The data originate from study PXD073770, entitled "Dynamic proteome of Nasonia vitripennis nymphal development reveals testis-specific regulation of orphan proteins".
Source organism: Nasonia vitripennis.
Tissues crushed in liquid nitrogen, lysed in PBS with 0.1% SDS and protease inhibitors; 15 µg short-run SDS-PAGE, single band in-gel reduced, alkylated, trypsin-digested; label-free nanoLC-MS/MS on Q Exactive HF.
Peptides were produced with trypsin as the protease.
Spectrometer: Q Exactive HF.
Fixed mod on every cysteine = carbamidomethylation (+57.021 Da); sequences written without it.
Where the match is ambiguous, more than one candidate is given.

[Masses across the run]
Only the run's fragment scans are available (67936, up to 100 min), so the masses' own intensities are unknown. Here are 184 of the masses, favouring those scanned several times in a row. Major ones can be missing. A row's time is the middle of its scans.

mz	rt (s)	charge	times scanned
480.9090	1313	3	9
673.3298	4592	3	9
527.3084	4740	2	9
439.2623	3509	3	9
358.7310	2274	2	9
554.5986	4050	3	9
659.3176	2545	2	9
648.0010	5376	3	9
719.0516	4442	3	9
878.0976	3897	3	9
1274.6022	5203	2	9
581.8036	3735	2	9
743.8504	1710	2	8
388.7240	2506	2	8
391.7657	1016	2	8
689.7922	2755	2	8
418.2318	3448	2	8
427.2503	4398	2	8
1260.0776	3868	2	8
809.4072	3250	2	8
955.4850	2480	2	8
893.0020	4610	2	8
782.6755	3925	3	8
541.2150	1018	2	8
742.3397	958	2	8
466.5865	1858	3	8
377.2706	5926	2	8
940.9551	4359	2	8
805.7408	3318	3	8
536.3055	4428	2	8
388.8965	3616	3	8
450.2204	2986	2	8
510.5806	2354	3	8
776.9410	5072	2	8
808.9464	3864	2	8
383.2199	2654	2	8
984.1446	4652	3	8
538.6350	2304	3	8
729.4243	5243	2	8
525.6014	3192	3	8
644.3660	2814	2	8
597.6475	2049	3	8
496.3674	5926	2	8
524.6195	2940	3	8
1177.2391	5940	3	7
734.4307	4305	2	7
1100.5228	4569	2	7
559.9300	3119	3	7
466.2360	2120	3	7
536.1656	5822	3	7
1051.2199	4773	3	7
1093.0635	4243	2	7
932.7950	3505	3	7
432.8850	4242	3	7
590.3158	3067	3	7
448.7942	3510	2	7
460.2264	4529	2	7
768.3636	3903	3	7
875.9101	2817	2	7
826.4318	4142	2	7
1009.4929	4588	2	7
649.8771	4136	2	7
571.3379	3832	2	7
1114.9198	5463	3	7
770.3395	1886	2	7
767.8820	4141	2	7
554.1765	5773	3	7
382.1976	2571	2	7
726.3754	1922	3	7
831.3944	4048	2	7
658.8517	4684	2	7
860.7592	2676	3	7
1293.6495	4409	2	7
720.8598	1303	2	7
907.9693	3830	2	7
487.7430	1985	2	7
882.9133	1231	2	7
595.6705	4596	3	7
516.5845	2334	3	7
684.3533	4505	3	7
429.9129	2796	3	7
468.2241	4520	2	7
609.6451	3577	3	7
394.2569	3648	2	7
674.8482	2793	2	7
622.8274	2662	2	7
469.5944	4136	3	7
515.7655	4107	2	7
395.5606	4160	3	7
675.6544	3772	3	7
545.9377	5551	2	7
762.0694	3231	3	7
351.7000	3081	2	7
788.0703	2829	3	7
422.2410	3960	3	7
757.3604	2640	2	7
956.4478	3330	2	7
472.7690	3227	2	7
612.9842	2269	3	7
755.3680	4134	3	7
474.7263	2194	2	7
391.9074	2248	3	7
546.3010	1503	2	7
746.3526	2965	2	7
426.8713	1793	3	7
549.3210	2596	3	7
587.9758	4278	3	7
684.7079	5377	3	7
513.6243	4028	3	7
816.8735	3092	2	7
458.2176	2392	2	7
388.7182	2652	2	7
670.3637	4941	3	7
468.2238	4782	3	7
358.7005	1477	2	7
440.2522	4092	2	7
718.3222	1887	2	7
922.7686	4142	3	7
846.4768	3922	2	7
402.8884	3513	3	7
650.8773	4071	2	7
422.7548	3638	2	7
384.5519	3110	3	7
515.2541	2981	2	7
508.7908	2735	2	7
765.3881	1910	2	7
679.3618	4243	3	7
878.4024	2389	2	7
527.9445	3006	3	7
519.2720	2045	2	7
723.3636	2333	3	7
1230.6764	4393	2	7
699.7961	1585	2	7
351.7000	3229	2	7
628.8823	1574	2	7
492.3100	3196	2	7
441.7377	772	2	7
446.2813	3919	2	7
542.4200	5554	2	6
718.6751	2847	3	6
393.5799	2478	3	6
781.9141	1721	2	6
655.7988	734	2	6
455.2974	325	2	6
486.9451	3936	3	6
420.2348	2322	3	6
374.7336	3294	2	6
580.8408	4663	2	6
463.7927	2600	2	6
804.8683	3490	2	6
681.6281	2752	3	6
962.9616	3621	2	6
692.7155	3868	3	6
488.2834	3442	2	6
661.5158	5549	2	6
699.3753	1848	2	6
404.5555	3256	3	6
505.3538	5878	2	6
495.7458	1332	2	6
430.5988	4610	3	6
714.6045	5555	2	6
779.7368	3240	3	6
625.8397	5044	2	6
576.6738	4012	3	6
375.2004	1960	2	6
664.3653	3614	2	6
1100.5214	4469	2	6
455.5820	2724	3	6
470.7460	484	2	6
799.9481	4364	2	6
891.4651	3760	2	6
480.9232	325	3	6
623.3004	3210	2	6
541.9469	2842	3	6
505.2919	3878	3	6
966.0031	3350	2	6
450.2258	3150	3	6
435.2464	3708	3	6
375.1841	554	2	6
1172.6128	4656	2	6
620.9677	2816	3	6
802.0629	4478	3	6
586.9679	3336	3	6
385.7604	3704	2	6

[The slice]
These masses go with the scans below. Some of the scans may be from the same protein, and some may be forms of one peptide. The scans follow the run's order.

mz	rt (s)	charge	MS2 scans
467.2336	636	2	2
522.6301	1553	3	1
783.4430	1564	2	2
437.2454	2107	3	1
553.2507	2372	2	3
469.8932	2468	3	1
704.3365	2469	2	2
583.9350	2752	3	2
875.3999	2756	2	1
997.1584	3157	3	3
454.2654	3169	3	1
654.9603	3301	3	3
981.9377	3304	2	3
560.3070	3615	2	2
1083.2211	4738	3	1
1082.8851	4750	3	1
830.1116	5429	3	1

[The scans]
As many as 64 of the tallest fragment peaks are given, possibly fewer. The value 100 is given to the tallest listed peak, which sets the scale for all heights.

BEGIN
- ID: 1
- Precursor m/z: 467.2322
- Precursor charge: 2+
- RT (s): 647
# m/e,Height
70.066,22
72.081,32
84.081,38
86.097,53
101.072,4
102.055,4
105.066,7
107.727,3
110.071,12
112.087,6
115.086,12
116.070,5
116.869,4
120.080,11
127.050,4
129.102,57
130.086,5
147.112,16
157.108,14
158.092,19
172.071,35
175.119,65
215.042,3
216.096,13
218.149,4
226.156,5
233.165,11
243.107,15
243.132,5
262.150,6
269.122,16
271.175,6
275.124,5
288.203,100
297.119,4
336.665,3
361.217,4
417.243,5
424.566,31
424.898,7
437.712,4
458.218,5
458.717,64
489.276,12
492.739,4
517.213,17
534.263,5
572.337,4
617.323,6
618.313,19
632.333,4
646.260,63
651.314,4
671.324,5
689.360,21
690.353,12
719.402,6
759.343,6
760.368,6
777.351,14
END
Ions assigned:
imm(L/I)	86.097
imm(E)	102.055
imm(R-17)	112.087
y1-18	157.108
y1-17	158.092
y1	175.119
EL internal	243.132
y2-17	271.175
y2	288.203
y3	417.243
precursor-18^2	458.218
precursor-17^2	458.717
b4	517.213
y5	617.323
b5	646.260
b6	759.343
y6	777.351
Peptide call: RCAEELR
Chance of being right: 0.99

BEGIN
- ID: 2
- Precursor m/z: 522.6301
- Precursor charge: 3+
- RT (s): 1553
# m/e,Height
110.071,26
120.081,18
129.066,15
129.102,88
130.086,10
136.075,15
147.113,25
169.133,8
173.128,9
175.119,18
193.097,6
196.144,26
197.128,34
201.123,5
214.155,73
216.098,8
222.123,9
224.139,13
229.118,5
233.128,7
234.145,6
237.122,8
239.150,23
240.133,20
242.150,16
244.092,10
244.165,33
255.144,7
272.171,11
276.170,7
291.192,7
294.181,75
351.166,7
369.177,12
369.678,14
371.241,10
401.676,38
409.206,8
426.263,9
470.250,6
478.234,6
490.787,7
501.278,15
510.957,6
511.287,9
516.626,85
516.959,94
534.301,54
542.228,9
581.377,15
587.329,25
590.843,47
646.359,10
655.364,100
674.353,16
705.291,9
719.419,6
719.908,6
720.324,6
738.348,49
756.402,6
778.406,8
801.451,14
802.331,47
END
Ions assigned:
b2-18^2	120.081
y1	175.119
b2-18	239.150
b2-17	240.133
y2-17	255.144
y2	272.171
y5^2	291.192
b3-17	369.177
y3	371.241
y7^2	426.263
y8^2	490.787
precursor-18^3	516.626
precursor-17^3	516.959
y9^2	534.301
y5	581.377
y10^2	590.843
y11-18^2	646.359
y11^2	655.364
Peptide call: QKEISERNPLVPR
Chance of being right: 0.99

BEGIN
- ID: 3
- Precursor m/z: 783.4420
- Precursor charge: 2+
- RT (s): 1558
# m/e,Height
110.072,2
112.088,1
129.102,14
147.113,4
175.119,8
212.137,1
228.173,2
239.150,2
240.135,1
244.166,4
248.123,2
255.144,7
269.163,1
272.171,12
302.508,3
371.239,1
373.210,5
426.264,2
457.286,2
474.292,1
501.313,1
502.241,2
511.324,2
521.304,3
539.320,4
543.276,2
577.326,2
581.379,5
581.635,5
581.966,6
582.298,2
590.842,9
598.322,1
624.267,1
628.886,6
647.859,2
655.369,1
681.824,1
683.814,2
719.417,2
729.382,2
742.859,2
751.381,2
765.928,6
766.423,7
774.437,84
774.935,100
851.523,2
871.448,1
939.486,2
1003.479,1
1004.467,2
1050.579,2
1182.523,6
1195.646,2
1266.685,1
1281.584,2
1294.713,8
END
The same neutral mass as scan 2, in a different charge state and at about the same time. Shared peaks include scan 2's y1, y2, y3, y5, y7^2, y10^2 and y11^2.
Ions assigned:
imm(R-17)	112.088
y1	175.119
b2-18	239.150
b2-17	240.135
y2-17	255.144
y2	272.171
y3	371.239
y7^2	426.264
y5	581.379
y10^2	590.842
b10^2	598.322
b11^2	647.859
y11^2	655.369
y12^2	719.417
precursor-18^2	774.437
precursor-17^2	774.935
y7	851.523
y9-17	1050.579
b10	1195.646
b11	1294.713
Peptide call: QKEISERNPLVPR
Chance of being right: 0.99

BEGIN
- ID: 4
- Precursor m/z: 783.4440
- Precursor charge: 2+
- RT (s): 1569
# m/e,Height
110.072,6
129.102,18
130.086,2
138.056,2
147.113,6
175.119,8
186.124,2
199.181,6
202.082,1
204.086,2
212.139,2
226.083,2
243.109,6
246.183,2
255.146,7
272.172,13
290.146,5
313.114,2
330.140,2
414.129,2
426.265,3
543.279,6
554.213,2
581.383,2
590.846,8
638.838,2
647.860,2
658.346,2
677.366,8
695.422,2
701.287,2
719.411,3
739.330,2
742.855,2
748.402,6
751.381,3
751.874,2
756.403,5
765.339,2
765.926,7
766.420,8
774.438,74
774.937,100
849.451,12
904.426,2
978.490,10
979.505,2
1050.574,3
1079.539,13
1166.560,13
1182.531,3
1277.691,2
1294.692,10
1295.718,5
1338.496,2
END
The same precursor as scan 3 and at about the same time. Shared peaks include scan 3's b11^2, y1, y2, y5, y7^2, y10^2 and y12^2.
Ions assigned:
y1	175.119
y2-17	255.146
y2	272.172
y7^2	426.265
y5	581.383
y10^2	590.846
b11^2	647.860
y6	695.422
y12^2	719.411
precursor-18^2	774.438
precursor-17^2	774.937
y9-17	1050.574
b11-17	1277.691
Peptide call: QKEISERNPLVPR
Chance of being right: 0.99
Probably co-isolated: ASNQSTETASCAIVK/2 at m/z 783.88, with y1 147.113, y2 246.183, y6 677.366, y7 748.402, y8 849.451, y9 978.490, y10 1079.539

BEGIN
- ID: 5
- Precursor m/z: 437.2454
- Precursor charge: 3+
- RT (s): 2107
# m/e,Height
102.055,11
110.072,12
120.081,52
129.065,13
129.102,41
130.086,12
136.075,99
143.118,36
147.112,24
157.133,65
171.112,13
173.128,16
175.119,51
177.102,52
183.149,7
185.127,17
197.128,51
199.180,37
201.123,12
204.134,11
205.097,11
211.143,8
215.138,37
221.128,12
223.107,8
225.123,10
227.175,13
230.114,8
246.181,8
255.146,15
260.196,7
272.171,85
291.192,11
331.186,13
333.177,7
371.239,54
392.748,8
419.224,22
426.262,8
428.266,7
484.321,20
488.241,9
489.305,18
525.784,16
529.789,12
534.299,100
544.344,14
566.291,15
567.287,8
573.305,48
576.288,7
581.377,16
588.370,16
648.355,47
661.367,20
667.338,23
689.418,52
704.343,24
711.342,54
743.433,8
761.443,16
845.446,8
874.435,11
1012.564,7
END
Against scan 2, this peptide measures about 256.15 Da lighter. Recurring here: scan 2's y1, y2, y3, y5, y5^2, y7^2 and y9^2.
Ions assigned:
a1	102.055
y1	175.119
a2	215.138
b2-18	225.123
y2-17	255.146
y2	272.171
y5^2	291.192
y3	371.239
y7^2	426.262
y4	484.321
y9-17^2	525.784
y9^2	534.299
y5	581.377
b6-18	711.342
Peptide call: EISERNPLVPR
Chance of being right: 0.99

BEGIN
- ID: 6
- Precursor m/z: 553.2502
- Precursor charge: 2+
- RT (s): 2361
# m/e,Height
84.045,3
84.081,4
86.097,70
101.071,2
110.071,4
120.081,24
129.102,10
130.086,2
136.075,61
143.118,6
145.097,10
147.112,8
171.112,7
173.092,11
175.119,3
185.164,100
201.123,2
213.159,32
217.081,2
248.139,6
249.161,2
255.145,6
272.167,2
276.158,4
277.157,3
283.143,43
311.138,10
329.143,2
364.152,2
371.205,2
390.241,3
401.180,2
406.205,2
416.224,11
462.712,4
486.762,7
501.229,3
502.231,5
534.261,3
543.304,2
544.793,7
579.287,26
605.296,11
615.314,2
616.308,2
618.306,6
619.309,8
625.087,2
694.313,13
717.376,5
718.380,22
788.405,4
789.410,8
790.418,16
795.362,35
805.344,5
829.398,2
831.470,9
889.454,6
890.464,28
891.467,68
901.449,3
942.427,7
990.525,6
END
Ions assigned:
imm(F)	120.081
imm(Y)	136.075
y1	175.119
y2-17	255.145
y2	272.167
a2	283.143
b2	311.138
FTD internal	364.152
y4	416.224
y8-18^2	462.712
y5	579.287
y6	694.313
y7	795.362
y8	942.427
Peptide call: YFTDYGSPR
Chance of being right: 0.99
Probably co-isolated: QFIIAQGSSR/2 at m/z 553.80, with y4 406.205, y5 534.261, y6 605.296, y7 718.380, y8 831.470

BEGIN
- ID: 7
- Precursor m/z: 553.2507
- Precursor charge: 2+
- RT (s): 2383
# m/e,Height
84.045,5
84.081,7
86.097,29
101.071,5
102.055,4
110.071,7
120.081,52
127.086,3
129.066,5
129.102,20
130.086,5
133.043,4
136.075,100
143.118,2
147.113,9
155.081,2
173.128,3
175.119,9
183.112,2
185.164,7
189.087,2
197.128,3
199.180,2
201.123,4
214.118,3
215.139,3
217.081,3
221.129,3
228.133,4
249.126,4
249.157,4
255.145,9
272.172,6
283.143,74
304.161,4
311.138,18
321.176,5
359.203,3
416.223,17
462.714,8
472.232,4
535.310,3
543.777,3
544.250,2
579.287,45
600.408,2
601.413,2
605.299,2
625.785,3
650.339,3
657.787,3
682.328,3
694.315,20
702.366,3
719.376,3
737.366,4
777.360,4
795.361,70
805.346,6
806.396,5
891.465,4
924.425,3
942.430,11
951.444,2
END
Same precursor as scan 6 and at about the same time. Recurring here: scan 6's b2, y1, y2, y4, y5, y6, y7 and y8.
Ions assigned:
imm(F)	120.081
imm(Y)	136.075
y1	175.119
TD-28 internal	189.087
TD internal	217.081
y2-17	255.145
y2	272.172
a2	283.143
b2	311.138
y3	359.203
y4	416.223
y8-18^2	462.714
precursor-18^2	544.250
y5	579.287
y6	694.315
y7	795.361
y8-18	924.425
y8	942.430
Peptide call: YFTDYGSPR
Chance of being right: 0.99

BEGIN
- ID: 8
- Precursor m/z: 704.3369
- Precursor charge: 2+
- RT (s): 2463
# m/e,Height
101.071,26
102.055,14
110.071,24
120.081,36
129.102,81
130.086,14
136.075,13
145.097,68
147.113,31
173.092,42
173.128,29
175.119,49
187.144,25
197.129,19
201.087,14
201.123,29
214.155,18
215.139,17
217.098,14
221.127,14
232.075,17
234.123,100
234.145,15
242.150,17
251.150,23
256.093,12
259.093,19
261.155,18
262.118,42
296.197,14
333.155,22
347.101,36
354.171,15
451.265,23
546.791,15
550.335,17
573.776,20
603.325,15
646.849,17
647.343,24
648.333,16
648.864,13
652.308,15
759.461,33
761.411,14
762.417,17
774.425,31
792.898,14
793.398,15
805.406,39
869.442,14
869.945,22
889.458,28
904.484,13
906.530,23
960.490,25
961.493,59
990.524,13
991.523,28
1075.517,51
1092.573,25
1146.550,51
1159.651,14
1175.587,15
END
Ions assigned:
imm(H)	110.071
imm(F)	120.081
imm(Y)	136.075
y1	175.119
a2	234.123
b2	262.118
b3	333.155
y3	451.265
y4	550.335
y10^2	573.776
y6	774.425
y7	889.458
y8	960.490
y9	1075.517
y10	1146.550
Peptide call: NFADADSHVYIR
Chance of being right: 0.99

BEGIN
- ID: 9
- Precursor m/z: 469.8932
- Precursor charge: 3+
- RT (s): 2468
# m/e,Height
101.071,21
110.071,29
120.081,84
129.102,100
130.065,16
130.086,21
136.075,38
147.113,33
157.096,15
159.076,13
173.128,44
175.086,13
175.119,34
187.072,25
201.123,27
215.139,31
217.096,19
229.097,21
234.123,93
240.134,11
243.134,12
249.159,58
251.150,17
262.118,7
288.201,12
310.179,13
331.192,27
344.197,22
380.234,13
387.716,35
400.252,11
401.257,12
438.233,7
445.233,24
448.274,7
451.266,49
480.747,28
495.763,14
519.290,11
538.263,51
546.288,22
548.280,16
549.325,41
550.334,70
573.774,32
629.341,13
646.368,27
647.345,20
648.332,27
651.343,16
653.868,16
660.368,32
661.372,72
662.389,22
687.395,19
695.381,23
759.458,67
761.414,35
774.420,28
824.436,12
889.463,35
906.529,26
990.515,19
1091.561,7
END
Same neutral mass as scan 8, in a different charge state and at about the same time. Recurring here: scan 8's b2, y1, y3, y4, y6, y7 and y10^2.
Ions assigned:
imm(H)	110.071
imm(F)	120.081
imm(Y)	136.075
y1	175.119
a2	234.123
b2	262.118
y2	288.201
y5^2	344.197
y6^2	387.716
y7^2	445.233
y3	451.266
y8^2	480.747
y9^2	538.263
y4	550.334
y10^2	573.774
y5	687.395
y6	774.420
y7	889.463
Peptide call: NFADADSHVYIR
Chance of being right: 0.99
Probably co-isolated: ISLTTQLEDTKR/3 at m/z 468.93, with b2 201.123, y4 519.290, y5 648.332, y6 761.414, y8 990.515, y9 1091.561

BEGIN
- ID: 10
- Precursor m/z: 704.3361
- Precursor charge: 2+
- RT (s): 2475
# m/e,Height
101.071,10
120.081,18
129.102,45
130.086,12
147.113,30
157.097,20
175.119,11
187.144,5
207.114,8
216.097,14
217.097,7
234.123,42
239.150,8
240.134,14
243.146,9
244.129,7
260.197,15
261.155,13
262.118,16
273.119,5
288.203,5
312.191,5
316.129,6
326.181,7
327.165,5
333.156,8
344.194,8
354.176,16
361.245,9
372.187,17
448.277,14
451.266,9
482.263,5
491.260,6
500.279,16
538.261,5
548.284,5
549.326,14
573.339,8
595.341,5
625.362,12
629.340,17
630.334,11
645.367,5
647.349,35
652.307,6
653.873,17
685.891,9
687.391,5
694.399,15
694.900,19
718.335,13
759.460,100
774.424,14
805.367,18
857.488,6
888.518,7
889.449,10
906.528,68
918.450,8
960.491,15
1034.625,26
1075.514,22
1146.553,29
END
Same neutral mass as scan 9, at another charge and at about the same time. The peaks in common include scan 9's b2, y1, y2, y3, y5, y6, y7 and y9^2.
Ions assigned:
imm(F)	120.081
y1	175.119
a2	234.123
b2	262.118
y2	288.203
b3-17	316.129
b3	333.156
y3	451.266
y9^2	538.261
y5	687.391
y6	774.424
y7	889.449
y8	960.491
y9	1075.514
y10	1146.553
Peptide call: NFADADSHVYIR
Chance of being right: 0.99
Probably co-isolated: VGSQKFPLTSTLK/2 at m/z 703.41, with y1 147.113, b2 157.097, b3 244.129, y2 260.197, y3 361.245, b4 372.187, y4 448.277, b5 500.279, y5 549.326, b6 647.349, y7 759.460, b8 857.488, y8 906.528, y9 1034.625

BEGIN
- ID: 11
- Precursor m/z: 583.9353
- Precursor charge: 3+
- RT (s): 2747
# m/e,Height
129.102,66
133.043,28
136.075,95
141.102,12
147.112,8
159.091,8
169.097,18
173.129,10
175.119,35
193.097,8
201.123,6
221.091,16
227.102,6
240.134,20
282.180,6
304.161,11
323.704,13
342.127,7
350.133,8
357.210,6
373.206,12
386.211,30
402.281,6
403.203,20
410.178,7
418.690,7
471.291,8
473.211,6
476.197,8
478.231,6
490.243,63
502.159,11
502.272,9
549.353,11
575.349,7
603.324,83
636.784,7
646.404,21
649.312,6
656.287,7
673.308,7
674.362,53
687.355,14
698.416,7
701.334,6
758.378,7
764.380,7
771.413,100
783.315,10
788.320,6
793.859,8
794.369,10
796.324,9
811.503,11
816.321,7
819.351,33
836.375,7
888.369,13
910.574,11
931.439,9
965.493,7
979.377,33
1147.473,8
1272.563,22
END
Ions assigned:
imm(C(cam))	133.043
imm(Y)	136.075
PA-28 internal	141.102
imm(W)	159.091
PA internal	169.097
y1	175.119
a2	193.097
b2	221.091
PE internal	227.102
PAL internal	282.180
y2	304.161
PED internal	342.127
b3	350.133
y6^2	386.211
b7^2	410.178
y3-17	473.211
b4	478.231
y3	490.243
PEDC internal	502.159
y4	603.324
y10^2	636.784
y5	674.362
y6	771.413
y13^2	793.859
b7	819.351
y7	931.439
b8	979.377
b10	1147.473
y10	1272.563
Peptide call: YGEKPEDCPALWER
Chance of being right: 0.99

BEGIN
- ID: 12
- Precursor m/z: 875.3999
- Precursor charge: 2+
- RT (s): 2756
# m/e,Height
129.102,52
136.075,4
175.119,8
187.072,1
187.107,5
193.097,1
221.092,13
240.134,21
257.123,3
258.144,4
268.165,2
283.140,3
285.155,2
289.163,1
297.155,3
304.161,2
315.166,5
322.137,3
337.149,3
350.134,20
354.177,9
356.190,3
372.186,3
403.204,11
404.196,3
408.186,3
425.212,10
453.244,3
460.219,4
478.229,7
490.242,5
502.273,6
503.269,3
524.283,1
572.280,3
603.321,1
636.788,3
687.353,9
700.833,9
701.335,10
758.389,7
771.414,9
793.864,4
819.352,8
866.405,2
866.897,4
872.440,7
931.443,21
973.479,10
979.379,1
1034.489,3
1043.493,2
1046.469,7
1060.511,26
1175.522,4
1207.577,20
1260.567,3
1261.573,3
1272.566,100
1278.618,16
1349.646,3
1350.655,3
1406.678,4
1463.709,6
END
Same neutral mass as scan 11, at another charge and at about the same time. Shared peaks include that scan's y2, y3, y4, y6, y7, y10, y10^2 and y13^2.
Ions assigned:
imm(Y)	136.075
y1	175.119
GE internal	187.072
a2	193.097
b2	221.092
EK-18 internal	240.134
EK internal	258.144
GEK-18 internal	297.155
y2	304.161
GEK internal	315.166
a3	322.137
b3	350.134
b4-18	460.219
b4	478.229
y3	490.242
y4	603.321
y10^2	636.788
y11^2	700.833
y11^2 M+1	701.335
y6	771.414
y13^2	793.864
b7	819.352
y7	931.443
b8	979.379
y8	1046.469
y9	1175.522
y10	1272.566
Peptide call: YGEKPEDCPALWER
Chance of being right: 0.99
Probably co-isolated: VSVGGAAFSTNAGQVGGNR/2 at m/z 874.94, with b2 187.107, y2 289.163, y4 403.204, y5 502.273, y7 687.353, y8 758.389, y10 973.479, y11 1060.511, y12 1207.577, y13 1278.618, y14 1349.646, y15 1406.678

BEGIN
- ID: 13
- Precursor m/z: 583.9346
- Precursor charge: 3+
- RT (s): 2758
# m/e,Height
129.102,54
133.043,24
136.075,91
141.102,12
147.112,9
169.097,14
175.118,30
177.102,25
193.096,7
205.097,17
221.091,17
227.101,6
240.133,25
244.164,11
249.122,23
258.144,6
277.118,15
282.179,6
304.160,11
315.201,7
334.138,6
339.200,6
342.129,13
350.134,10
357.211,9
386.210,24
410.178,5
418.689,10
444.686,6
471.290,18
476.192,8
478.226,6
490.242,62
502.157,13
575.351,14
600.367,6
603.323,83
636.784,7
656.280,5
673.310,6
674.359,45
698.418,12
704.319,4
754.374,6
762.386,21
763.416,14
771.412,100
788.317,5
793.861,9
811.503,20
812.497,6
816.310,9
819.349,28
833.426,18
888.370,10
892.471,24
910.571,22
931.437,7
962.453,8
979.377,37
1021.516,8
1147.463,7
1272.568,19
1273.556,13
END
The same precursor as scan 11 and at about the same time. Recurring here: that scan's y4, y5, y6, y6^2, y7, y10, y10^2 and y13^2.
Ions assigned:
imm(C(cam))	133.043
imm(Y)	136.075
PA-28 internal	141.102
PA internal	169.097
y1	175.118
a2	193.096
b2	221.091
PE internal	227.101
EK-18 internal	240.133
EK internal	258.144
PAL internal	282.179
y2	304.160
PED internal	342.129
b3	350.134
y6^2	386.210
b7^2	410.178
b4	478.226
y3	490.242
PEDC internal	502.157
y4	603.323
y10^2	636.784
y5	674.359
b6	704.319
y6	771.412
y13^2	793.861
b7	819.349
y7	931.437
b8	979.377
b10	1147.463
y10	1272.568
Peptide call: YGEKPEDCPALWER
Chance of being right: 0.99
Probably co-isolated: FEEYSVVAPK/2 at m/z 584.80, with y1 147.112, y2 244.164, b2 277.118, y3 315.201, y6 600.367, y8 892.471, y9 1021.516

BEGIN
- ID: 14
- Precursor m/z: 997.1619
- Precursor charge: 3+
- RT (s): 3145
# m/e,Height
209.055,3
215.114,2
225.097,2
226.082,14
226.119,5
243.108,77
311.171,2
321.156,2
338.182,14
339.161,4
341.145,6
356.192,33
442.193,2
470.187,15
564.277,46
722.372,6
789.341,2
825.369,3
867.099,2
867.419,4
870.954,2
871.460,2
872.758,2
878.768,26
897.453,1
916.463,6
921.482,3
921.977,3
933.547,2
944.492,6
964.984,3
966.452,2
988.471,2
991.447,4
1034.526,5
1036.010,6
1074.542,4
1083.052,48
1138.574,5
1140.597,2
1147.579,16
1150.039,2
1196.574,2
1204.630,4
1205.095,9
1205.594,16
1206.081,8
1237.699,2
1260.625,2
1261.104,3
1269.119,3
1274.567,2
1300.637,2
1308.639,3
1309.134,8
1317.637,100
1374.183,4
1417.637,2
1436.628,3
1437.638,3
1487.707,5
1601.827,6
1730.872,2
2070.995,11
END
Ions assigned:
a2	215.114
b2-18	225.097
b2-17	226.082
PQ internal	226.119
b2	243.108
y2-17	321.156
y2	338.182
PQD internal	341.145
b3	356.192
PQDE internal	470.187
y4	564.277
b7	825.369
y14^2	870.954
y14^2 M+1	871.460
y22^3	878.768
y23^3	916.463
y15^2	921.482
y15^2 M+1	921.977
y17^2	1034.526
y18-17^2	1074.542
y18^2	1083.052
y19-18^2	1138.574
y19^2	1147.579
y20-17^2	1196.574
y20^2	1205.095
y20^2 M+1	1205.594
y21^2	1269.119
y22-18^2	1308.639
y22-17^2	1309.134
y22^2	1317.637
y23^2	1374.183
Peptide call: NQIPQDEPPETHNESIVIIRDPEYR
Chance of being right: 0.90

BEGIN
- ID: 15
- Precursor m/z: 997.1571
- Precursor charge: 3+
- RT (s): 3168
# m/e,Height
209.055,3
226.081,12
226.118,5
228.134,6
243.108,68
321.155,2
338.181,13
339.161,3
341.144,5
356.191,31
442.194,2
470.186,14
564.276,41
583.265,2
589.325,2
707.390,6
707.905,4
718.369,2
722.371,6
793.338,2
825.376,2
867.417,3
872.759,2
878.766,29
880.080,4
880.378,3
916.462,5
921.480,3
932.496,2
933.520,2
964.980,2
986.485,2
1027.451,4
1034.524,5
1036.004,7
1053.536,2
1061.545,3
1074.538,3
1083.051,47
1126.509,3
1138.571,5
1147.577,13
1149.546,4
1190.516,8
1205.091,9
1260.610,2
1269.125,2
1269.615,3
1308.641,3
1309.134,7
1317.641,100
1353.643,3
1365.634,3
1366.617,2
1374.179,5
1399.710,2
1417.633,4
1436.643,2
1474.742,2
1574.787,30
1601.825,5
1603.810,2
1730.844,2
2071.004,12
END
The same precursor as scan 14 and at about the same time. The peaks in common include scan 14's y18^2, y19^2, y20^2, y21^2, y22^2, y22^3, y23^2 and y23^3.
Ions assigned:
b2-17	226.081
PQ internal	226.118
b2	243.108
y2-17	321.155
y2	338.181
b3-17	339.161
PQD internal	341.144
b3	356.191
PQDE internal	470.186
y4	564.276
b7	825.376
y22^3	878.766
y23^3	916.462
y15^2	921.480
y17^2	1034.524
y18-17^2	1074.538
y18^2	1083.051
y19-18^2	1138.571
y19^2	1147.577
y20^2	1205.091
y21-17^2	1260.610
y21^2	1269.125
y22-18^2	1308.641
y22-17^2	1309.134
y22^2	1317.641
y23^2	1374.179
Peptide call: NQIPQDEPPETHNESIVIIRDPEYR
Chance of being right: 0.90

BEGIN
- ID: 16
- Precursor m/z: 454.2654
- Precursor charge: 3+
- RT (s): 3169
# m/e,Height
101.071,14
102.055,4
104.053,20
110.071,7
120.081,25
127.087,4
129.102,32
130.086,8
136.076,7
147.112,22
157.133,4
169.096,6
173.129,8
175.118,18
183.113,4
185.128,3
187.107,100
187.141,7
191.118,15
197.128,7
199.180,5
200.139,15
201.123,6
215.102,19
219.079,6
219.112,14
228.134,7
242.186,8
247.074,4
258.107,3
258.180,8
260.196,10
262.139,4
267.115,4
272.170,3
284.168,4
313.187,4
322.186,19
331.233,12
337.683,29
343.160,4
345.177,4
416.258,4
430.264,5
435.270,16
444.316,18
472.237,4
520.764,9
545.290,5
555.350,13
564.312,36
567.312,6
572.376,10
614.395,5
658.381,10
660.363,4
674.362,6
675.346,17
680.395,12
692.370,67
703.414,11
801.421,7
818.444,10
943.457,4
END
Ions assigned:
imm(Q)	101.071
imm(M)	104.053
y1-18	129.102
y1-17	130.086
y1	147.112
b2	242.186
y2	260.196
QLA internal	313.187
y3	331.233
b4	430.264
y4	444.316
y5-17	555.350
y5	572.376
b6	658.381
y6	703.414
y7-17	801.421
y7	818.444
Peptide call: LKSTIDMQLALK
Chance of being right: 0.99

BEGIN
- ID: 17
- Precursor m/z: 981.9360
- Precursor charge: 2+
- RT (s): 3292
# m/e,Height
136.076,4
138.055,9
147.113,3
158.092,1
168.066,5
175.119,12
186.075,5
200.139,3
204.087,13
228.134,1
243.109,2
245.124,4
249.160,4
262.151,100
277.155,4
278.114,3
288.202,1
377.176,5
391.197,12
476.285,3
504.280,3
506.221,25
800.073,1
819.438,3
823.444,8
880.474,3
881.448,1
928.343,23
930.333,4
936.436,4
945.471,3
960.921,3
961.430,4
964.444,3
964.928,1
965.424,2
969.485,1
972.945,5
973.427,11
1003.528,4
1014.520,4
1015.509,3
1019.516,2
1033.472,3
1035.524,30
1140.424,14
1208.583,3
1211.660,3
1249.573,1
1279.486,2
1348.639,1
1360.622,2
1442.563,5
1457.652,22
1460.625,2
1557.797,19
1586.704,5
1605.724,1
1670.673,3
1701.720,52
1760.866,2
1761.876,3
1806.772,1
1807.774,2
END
Ions assigned:
imm(Y)	136.076
y1-17	158.092
y1	175.119
NI-28 internal	200.139
NI internal	228.134
y2-17	245.124
a2	249.160
y2	262.151
b2	277.155
YN internal	278.114
y3	377.176
b3	391.197
a4	476.285
b4	504.280
y4	506.221
b6	823.444
y7	928.343
precursor-17^2	973.427
b8	1035.524
y9	1140.424
y11-17	1442.563
b11	1457.652
b12	1586.704
b13	1701.720
Peptide call: IYNIYRPDCFDEDSR
Chance of being right: 0.99

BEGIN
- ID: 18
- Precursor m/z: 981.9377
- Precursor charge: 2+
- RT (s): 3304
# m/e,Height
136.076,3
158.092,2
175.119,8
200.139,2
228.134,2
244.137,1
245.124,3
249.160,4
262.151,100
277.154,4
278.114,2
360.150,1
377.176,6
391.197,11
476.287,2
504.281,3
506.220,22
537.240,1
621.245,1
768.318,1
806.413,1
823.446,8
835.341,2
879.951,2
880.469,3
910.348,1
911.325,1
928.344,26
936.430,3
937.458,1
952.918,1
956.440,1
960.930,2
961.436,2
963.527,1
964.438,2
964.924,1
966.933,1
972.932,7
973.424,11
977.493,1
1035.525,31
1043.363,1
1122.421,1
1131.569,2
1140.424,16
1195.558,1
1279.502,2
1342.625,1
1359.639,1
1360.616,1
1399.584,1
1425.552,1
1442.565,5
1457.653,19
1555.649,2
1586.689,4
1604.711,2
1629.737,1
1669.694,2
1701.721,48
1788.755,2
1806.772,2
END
Same precursor as scan 17 and at about the same time. Recurring here: scan 17's b12, b13, y1, y2, y3, y4, y7 and y9.
Ions assigned:
imm(Y)	136.076
y1-17	158.092
y1	175.119
NI-28 internal	200.139
NI internal	228.134
y2-18	244.137
y2-17	245.124
a2	249.160
y2	262.151
b2	277.154
YN internal	278.114
y3-17	360.150
y3	377.176
b3	391.197
a4	476.287
b4	504.281
y4	506.220
y5	621.245
y6	768.318
b6-17	806.413
b6	823.446
y13-17^2	835.341
y7-17	911.325
y7	928.344
precursor-18^2	972.932
precursor-17^2	973.424
b8	1035.525
y8	1043.363
y9-18	1122.421
y9	1140.424
b9	1195.558
y10-17	1279.502
b10	1342.625
y11-17	1442.565
b11	1457.653
y12-17	1555.649
b12	1586.689
y13-17	1669.694
b13	1701.721
b14	1788.755
Peptide call: IYNIYRPDCFDEDSR
Chance of being right: 0.99

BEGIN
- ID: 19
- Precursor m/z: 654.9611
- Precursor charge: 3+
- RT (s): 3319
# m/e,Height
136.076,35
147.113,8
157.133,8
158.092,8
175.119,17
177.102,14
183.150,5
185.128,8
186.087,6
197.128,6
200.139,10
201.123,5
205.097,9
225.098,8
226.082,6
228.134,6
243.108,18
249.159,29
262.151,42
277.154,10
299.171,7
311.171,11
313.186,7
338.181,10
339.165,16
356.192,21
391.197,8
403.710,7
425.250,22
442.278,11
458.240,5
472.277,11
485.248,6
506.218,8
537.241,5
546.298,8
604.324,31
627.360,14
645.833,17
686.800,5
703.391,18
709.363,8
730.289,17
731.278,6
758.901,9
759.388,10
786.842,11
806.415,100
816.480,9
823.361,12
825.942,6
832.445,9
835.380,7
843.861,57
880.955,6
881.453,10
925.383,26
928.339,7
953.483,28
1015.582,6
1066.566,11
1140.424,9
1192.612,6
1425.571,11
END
Same neutral mass as scan 18, in a different charge state and at about the same time. Recurring here: scan 18's b2, b3, y1, y2, y4, y7 and y9.
Ions assigned:
imm(Y)	136.076
y1-17	158.092
y1	175.119
NI-28 internal	200.139
NI internal	228.134
a2	249.159
y2	262.151
b2	277.154
b3	391.197
b6-17^2	403.710
y4	506.218
y12^2	786.842
b6-17	806.415
y13^2	843.861
y7	928.339
y9	1140.424
Peptide call: IYNIYRPDCFDEDSR
Chance of being right: 0.99
Probably co-isolated: QNLFPYGSVQR/2 at m/z 654.84, with b2 243.108, b3 356.192, y5 546.298, y6 709.363, y8 953.483, y9 1066.566

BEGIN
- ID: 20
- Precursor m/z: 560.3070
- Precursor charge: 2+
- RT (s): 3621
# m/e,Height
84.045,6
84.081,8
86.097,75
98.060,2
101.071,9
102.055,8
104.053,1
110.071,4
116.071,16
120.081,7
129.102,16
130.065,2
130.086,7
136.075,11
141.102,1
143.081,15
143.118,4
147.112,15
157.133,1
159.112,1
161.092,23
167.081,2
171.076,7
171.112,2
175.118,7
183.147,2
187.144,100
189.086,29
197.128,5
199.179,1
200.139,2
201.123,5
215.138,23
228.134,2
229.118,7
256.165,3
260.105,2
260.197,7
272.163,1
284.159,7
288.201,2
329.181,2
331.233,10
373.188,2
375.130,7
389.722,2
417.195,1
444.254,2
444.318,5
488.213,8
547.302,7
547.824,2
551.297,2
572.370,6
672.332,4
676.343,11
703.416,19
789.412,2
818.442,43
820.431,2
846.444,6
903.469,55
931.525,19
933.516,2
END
Compared with scan 16, the neutral mass is about 241.17 Da lighter. Shared peaks include scan 16's y1, y2, y3, y4, y5, y6 and y7. Moved by the same mass: that scan's b4 to 189.086 (b2 here), b6 to 417.195 (b4 here).
Ions assigned:
imm(Q-17)	84.045
imm(K-17)	84.081
imm(L/I)	86.097
imm(Q)	101.071
imm(M)	104.053
y1-18	129.102
y1-17	130.086
y1	147.112
a2	161.092
b2-18	171.076
TI-28 internal	187.144
b2	189.086
TI-18 internal	197.128
ID-28 internal	201.123
TI internal	215.138
ID internal	229.118
MQ internal	260.105
y2	260.197
b3-18	284.159
y3	331.233
MQL internal	373.188
DMQ internal	375.130
b4	417.195
y4	444.318
IDMQ internal	488.213
precursor-18^2	551.297
y5	572.370
y6	703.416
y7	818.442
y8	931.525
Peptide call: STIDMQLALK
Chance of being right: 0.99

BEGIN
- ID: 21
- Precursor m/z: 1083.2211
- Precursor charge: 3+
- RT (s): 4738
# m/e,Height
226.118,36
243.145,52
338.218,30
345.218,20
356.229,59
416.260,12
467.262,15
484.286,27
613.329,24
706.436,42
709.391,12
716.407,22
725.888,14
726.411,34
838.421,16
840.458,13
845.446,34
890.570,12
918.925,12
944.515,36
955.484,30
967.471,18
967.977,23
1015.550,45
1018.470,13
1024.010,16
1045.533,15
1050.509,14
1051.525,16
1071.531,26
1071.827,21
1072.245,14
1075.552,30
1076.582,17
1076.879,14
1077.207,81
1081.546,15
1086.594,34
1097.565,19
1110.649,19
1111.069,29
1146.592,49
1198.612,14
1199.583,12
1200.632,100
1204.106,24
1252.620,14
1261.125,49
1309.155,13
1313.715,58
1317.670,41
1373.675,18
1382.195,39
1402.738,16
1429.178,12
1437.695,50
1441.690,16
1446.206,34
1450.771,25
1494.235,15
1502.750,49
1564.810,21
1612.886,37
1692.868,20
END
Ions assigned:
b2-17	226.118
b2	243.145
b3-18	338.218
y3	345.218
b3	356.229
y4	416.260
b4-17	467.262
b4	484.286
b5	613.329
b6-17	709.391
y7	716.407
y14^2	725.888
b6	726.411
y16-17^2	838.421
b7	840.458
y8	845.446
y9	944.515
b8	955.484
b17^2	967.471
b17^2 M+1	967.977
y10	1015.550
b18^2	1024.010
y20^2	1075.552
precursor-18^3	1076.879
precursor-17^3	1077.207
y11	1086.594
b10	1097.565
y21^2	1111.069
y22^2	1146.592
b11	1198.612
y12	1200.632
y23^2	1204.106
y24-17^2	1252.620
y24^2	1261.125
y25-17^2	1309.155
y13	1313.715
y25^2	1317.670
y26-17^2	1373.675
y26^2	1382.195
y27-17^2	1437.695
b13	1441.690
y27^2	1446.206
y14	1450.771
y28-17^2	1494.235
y28^2	1502.750
y15	1564.810
y16	1692.868
Peptide call: NKLQELNDAATNEIQNHLNAAVENSVAGIR selected as M+1
Chance of being right: 0.99

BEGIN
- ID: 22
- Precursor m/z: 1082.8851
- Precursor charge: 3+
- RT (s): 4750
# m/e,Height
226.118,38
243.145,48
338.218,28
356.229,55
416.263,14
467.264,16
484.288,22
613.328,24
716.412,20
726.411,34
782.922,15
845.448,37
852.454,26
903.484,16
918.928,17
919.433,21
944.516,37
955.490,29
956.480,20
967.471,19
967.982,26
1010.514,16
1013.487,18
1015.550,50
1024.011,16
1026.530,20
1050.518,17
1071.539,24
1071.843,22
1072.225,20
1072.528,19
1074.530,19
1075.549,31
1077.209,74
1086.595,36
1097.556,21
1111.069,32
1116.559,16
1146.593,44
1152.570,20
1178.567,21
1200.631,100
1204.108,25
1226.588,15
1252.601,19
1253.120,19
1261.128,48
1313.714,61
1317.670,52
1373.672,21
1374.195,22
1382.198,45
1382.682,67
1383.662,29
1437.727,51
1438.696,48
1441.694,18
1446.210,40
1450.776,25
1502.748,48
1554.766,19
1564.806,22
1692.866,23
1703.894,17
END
Ions assigned:
b2-17	226.118
b2	243.145
b3-18	338.218
b3	356.229
y4	416.263
b4-17	467.264
b4	484.288
b5	613.328
y7	716.412
b6	726.411
y15^2	782.922
y8	845.448
y17^2	903.484
y9	944.516
b8	955.490
b17^2	967.471
y10	1015.550
b18^2	1024.011
b9	1026.530
b19-17^2	1072.528
y20^2	1075.549
precursor-17^3	1077.209
y11	1086.595
b10	1097.556
y21^2	1111.069
b20^2	1116.559
y22^2	1146.593
y12	1200.631
y23^2	1204.108
y24-17^2	1252.601
y24^2	1261.128
y13	1313.714
y25^2	1317.670
y26-17^2	1373.672
y26^2	1382.198
y27-17^2	1437.727
b13	1441.694
y27^2	1446.210
y14	1450.776
y28^2	1502.748
b14	1554.766
y15	1564.806
y16	1692.866
Peptide call: NKLQELNDAATNEIQNHLNAAVENSVAGIR
Chance of being right: 0.99

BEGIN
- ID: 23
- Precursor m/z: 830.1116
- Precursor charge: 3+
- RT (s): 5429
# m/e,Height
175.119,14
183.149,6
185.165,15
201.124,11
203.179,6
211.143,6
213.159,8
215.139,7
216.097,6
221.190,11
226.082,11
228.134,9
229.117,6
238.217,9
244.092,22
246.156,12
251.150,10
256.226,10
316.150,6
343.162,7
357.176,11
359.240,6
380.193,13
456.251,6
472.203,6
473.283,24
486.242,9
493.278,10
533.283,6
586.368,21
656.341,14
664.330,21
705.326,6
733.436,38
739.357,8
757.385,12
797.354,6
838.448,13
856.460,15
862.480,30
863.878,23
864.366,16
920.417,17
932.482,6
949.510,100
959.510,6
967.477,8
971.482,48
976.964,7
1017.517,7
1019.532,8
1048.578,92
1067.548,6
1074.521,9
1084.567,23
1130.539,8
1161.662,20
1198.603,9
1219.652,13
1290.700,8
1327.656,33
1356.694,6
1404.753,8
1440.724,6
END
Ions assigned:
y1	175.119
IV-28 internal	185.165
TV internal	201.124
IV internal	213.159
NE-28 internal	216.097
NE-18 internal	226.082
IN internal	228.134
DI internal	229.117
NE internal	244.092
y2	246.156
b2	251.150
TVD internal	316.150
DIN internal	343.162
INE internal	357.176
y3	359.240
b3	380.193
DINE internal	472.203
y4	473.283
b8^2	486.242
b4	493.278
y5	586.368
b5	656.341
b11^2	664.330
y6	733.436
b6	757.385
b7-18	838.448
b7	856.460
y7	862.480
y8-17	932.482
y8	949.510
b8	971.482
y9	1048.578
b9	1084.567
y10	1161.662
b10	1198.603
y11	1290.700
b11	1327.656
y12	1404.753
b12	1440.724
Peptide call: IHELYTVDINEIVSEFLNIAR
Chance of being right: 0.99

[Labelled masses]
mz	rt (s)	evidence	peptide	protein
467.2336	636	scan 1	RCAEELR	Glycogen debranching enzyme (A0A7M7IZC2)
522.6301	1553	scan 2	QKEISERNPLVPR	Glycogen debranching enzyme (A0A7M7IZC2)
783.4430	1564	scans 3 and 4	QKEISERNPLVPR	Glycogen debranching enzyme (A0A7M7IZC2)
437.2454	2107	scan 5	EISERNPLVPR	Glycogen debranching enzyme (A0A7M7IZC2)
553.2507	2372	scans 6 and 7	YFTDYGSPR	Glycogen debranching enzyme (A0A7M7IZC2)
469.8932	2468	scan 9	NFADADSHVYIR	Glycogen debranching enzyme (A0A7M7IZC2)
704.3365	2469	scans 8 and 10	NFADADSHVYIR	Glycogen debranching enzyme (A0A7M7IZC2)
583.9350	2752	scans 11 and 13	YGEKPEDCPALWER	Glycogen debranching enzyme (A0A7M7IZC2)
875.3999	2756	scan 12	YGEKPEDCPALWER	Glycogen debranching enzyme (A0A7M7IZC2)
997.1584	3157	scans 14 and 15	NQIPQDEPPETHNESIVIIRDPEYR	Glycogen debranching enzyme (A0A7M7IZC2)
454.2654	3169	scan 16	LKSTIDMQLALK	Glycogen debranching enzyme (A0A7M7IZC2)
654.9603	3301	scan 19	IYNIYRPDCFDEDSR	Glycogen debranching enzyme (A0A7M7IZC2)
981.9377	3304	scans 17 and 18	IYNIYRPDCFDEDSR	Glycogen debranching enzyme (A0A7M7IZC2)
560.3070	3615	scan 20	STIDMQLALK	Glycogen debranching enzyme (A0A7M7IZC2)
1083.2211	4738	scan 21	NKLQELNDAATNEIQNHLNAAVENSVAGIR selected as M+1	Glycogen debranching enzyme (A0A7M7IZC2)
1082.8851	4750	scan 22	NKLQELNDAATNEIQNHLNAAVENSVAGIR	Glycogen debranching enzyme (A0A7M7IZC2)
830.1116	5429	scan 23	IHELYTVDINEIVSEFLNIAR	Glycogen debranching enzyme (A0A7M7IZC2)

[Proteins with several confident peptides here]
- Scans 1, 2, 3, 4, 5, 6, 7, 8, 9, 10, 11, 12, 13, 14, 15, 16, 17, 18, 19, 20, 21, 22 and 23: 12 peptides of Glycogen debranching enzyme (A0A7M7IZC2). These scans cover residues 368-413, 415-441, 444-480, 491-512, 544-555 and 569-582 of its 1622 residues.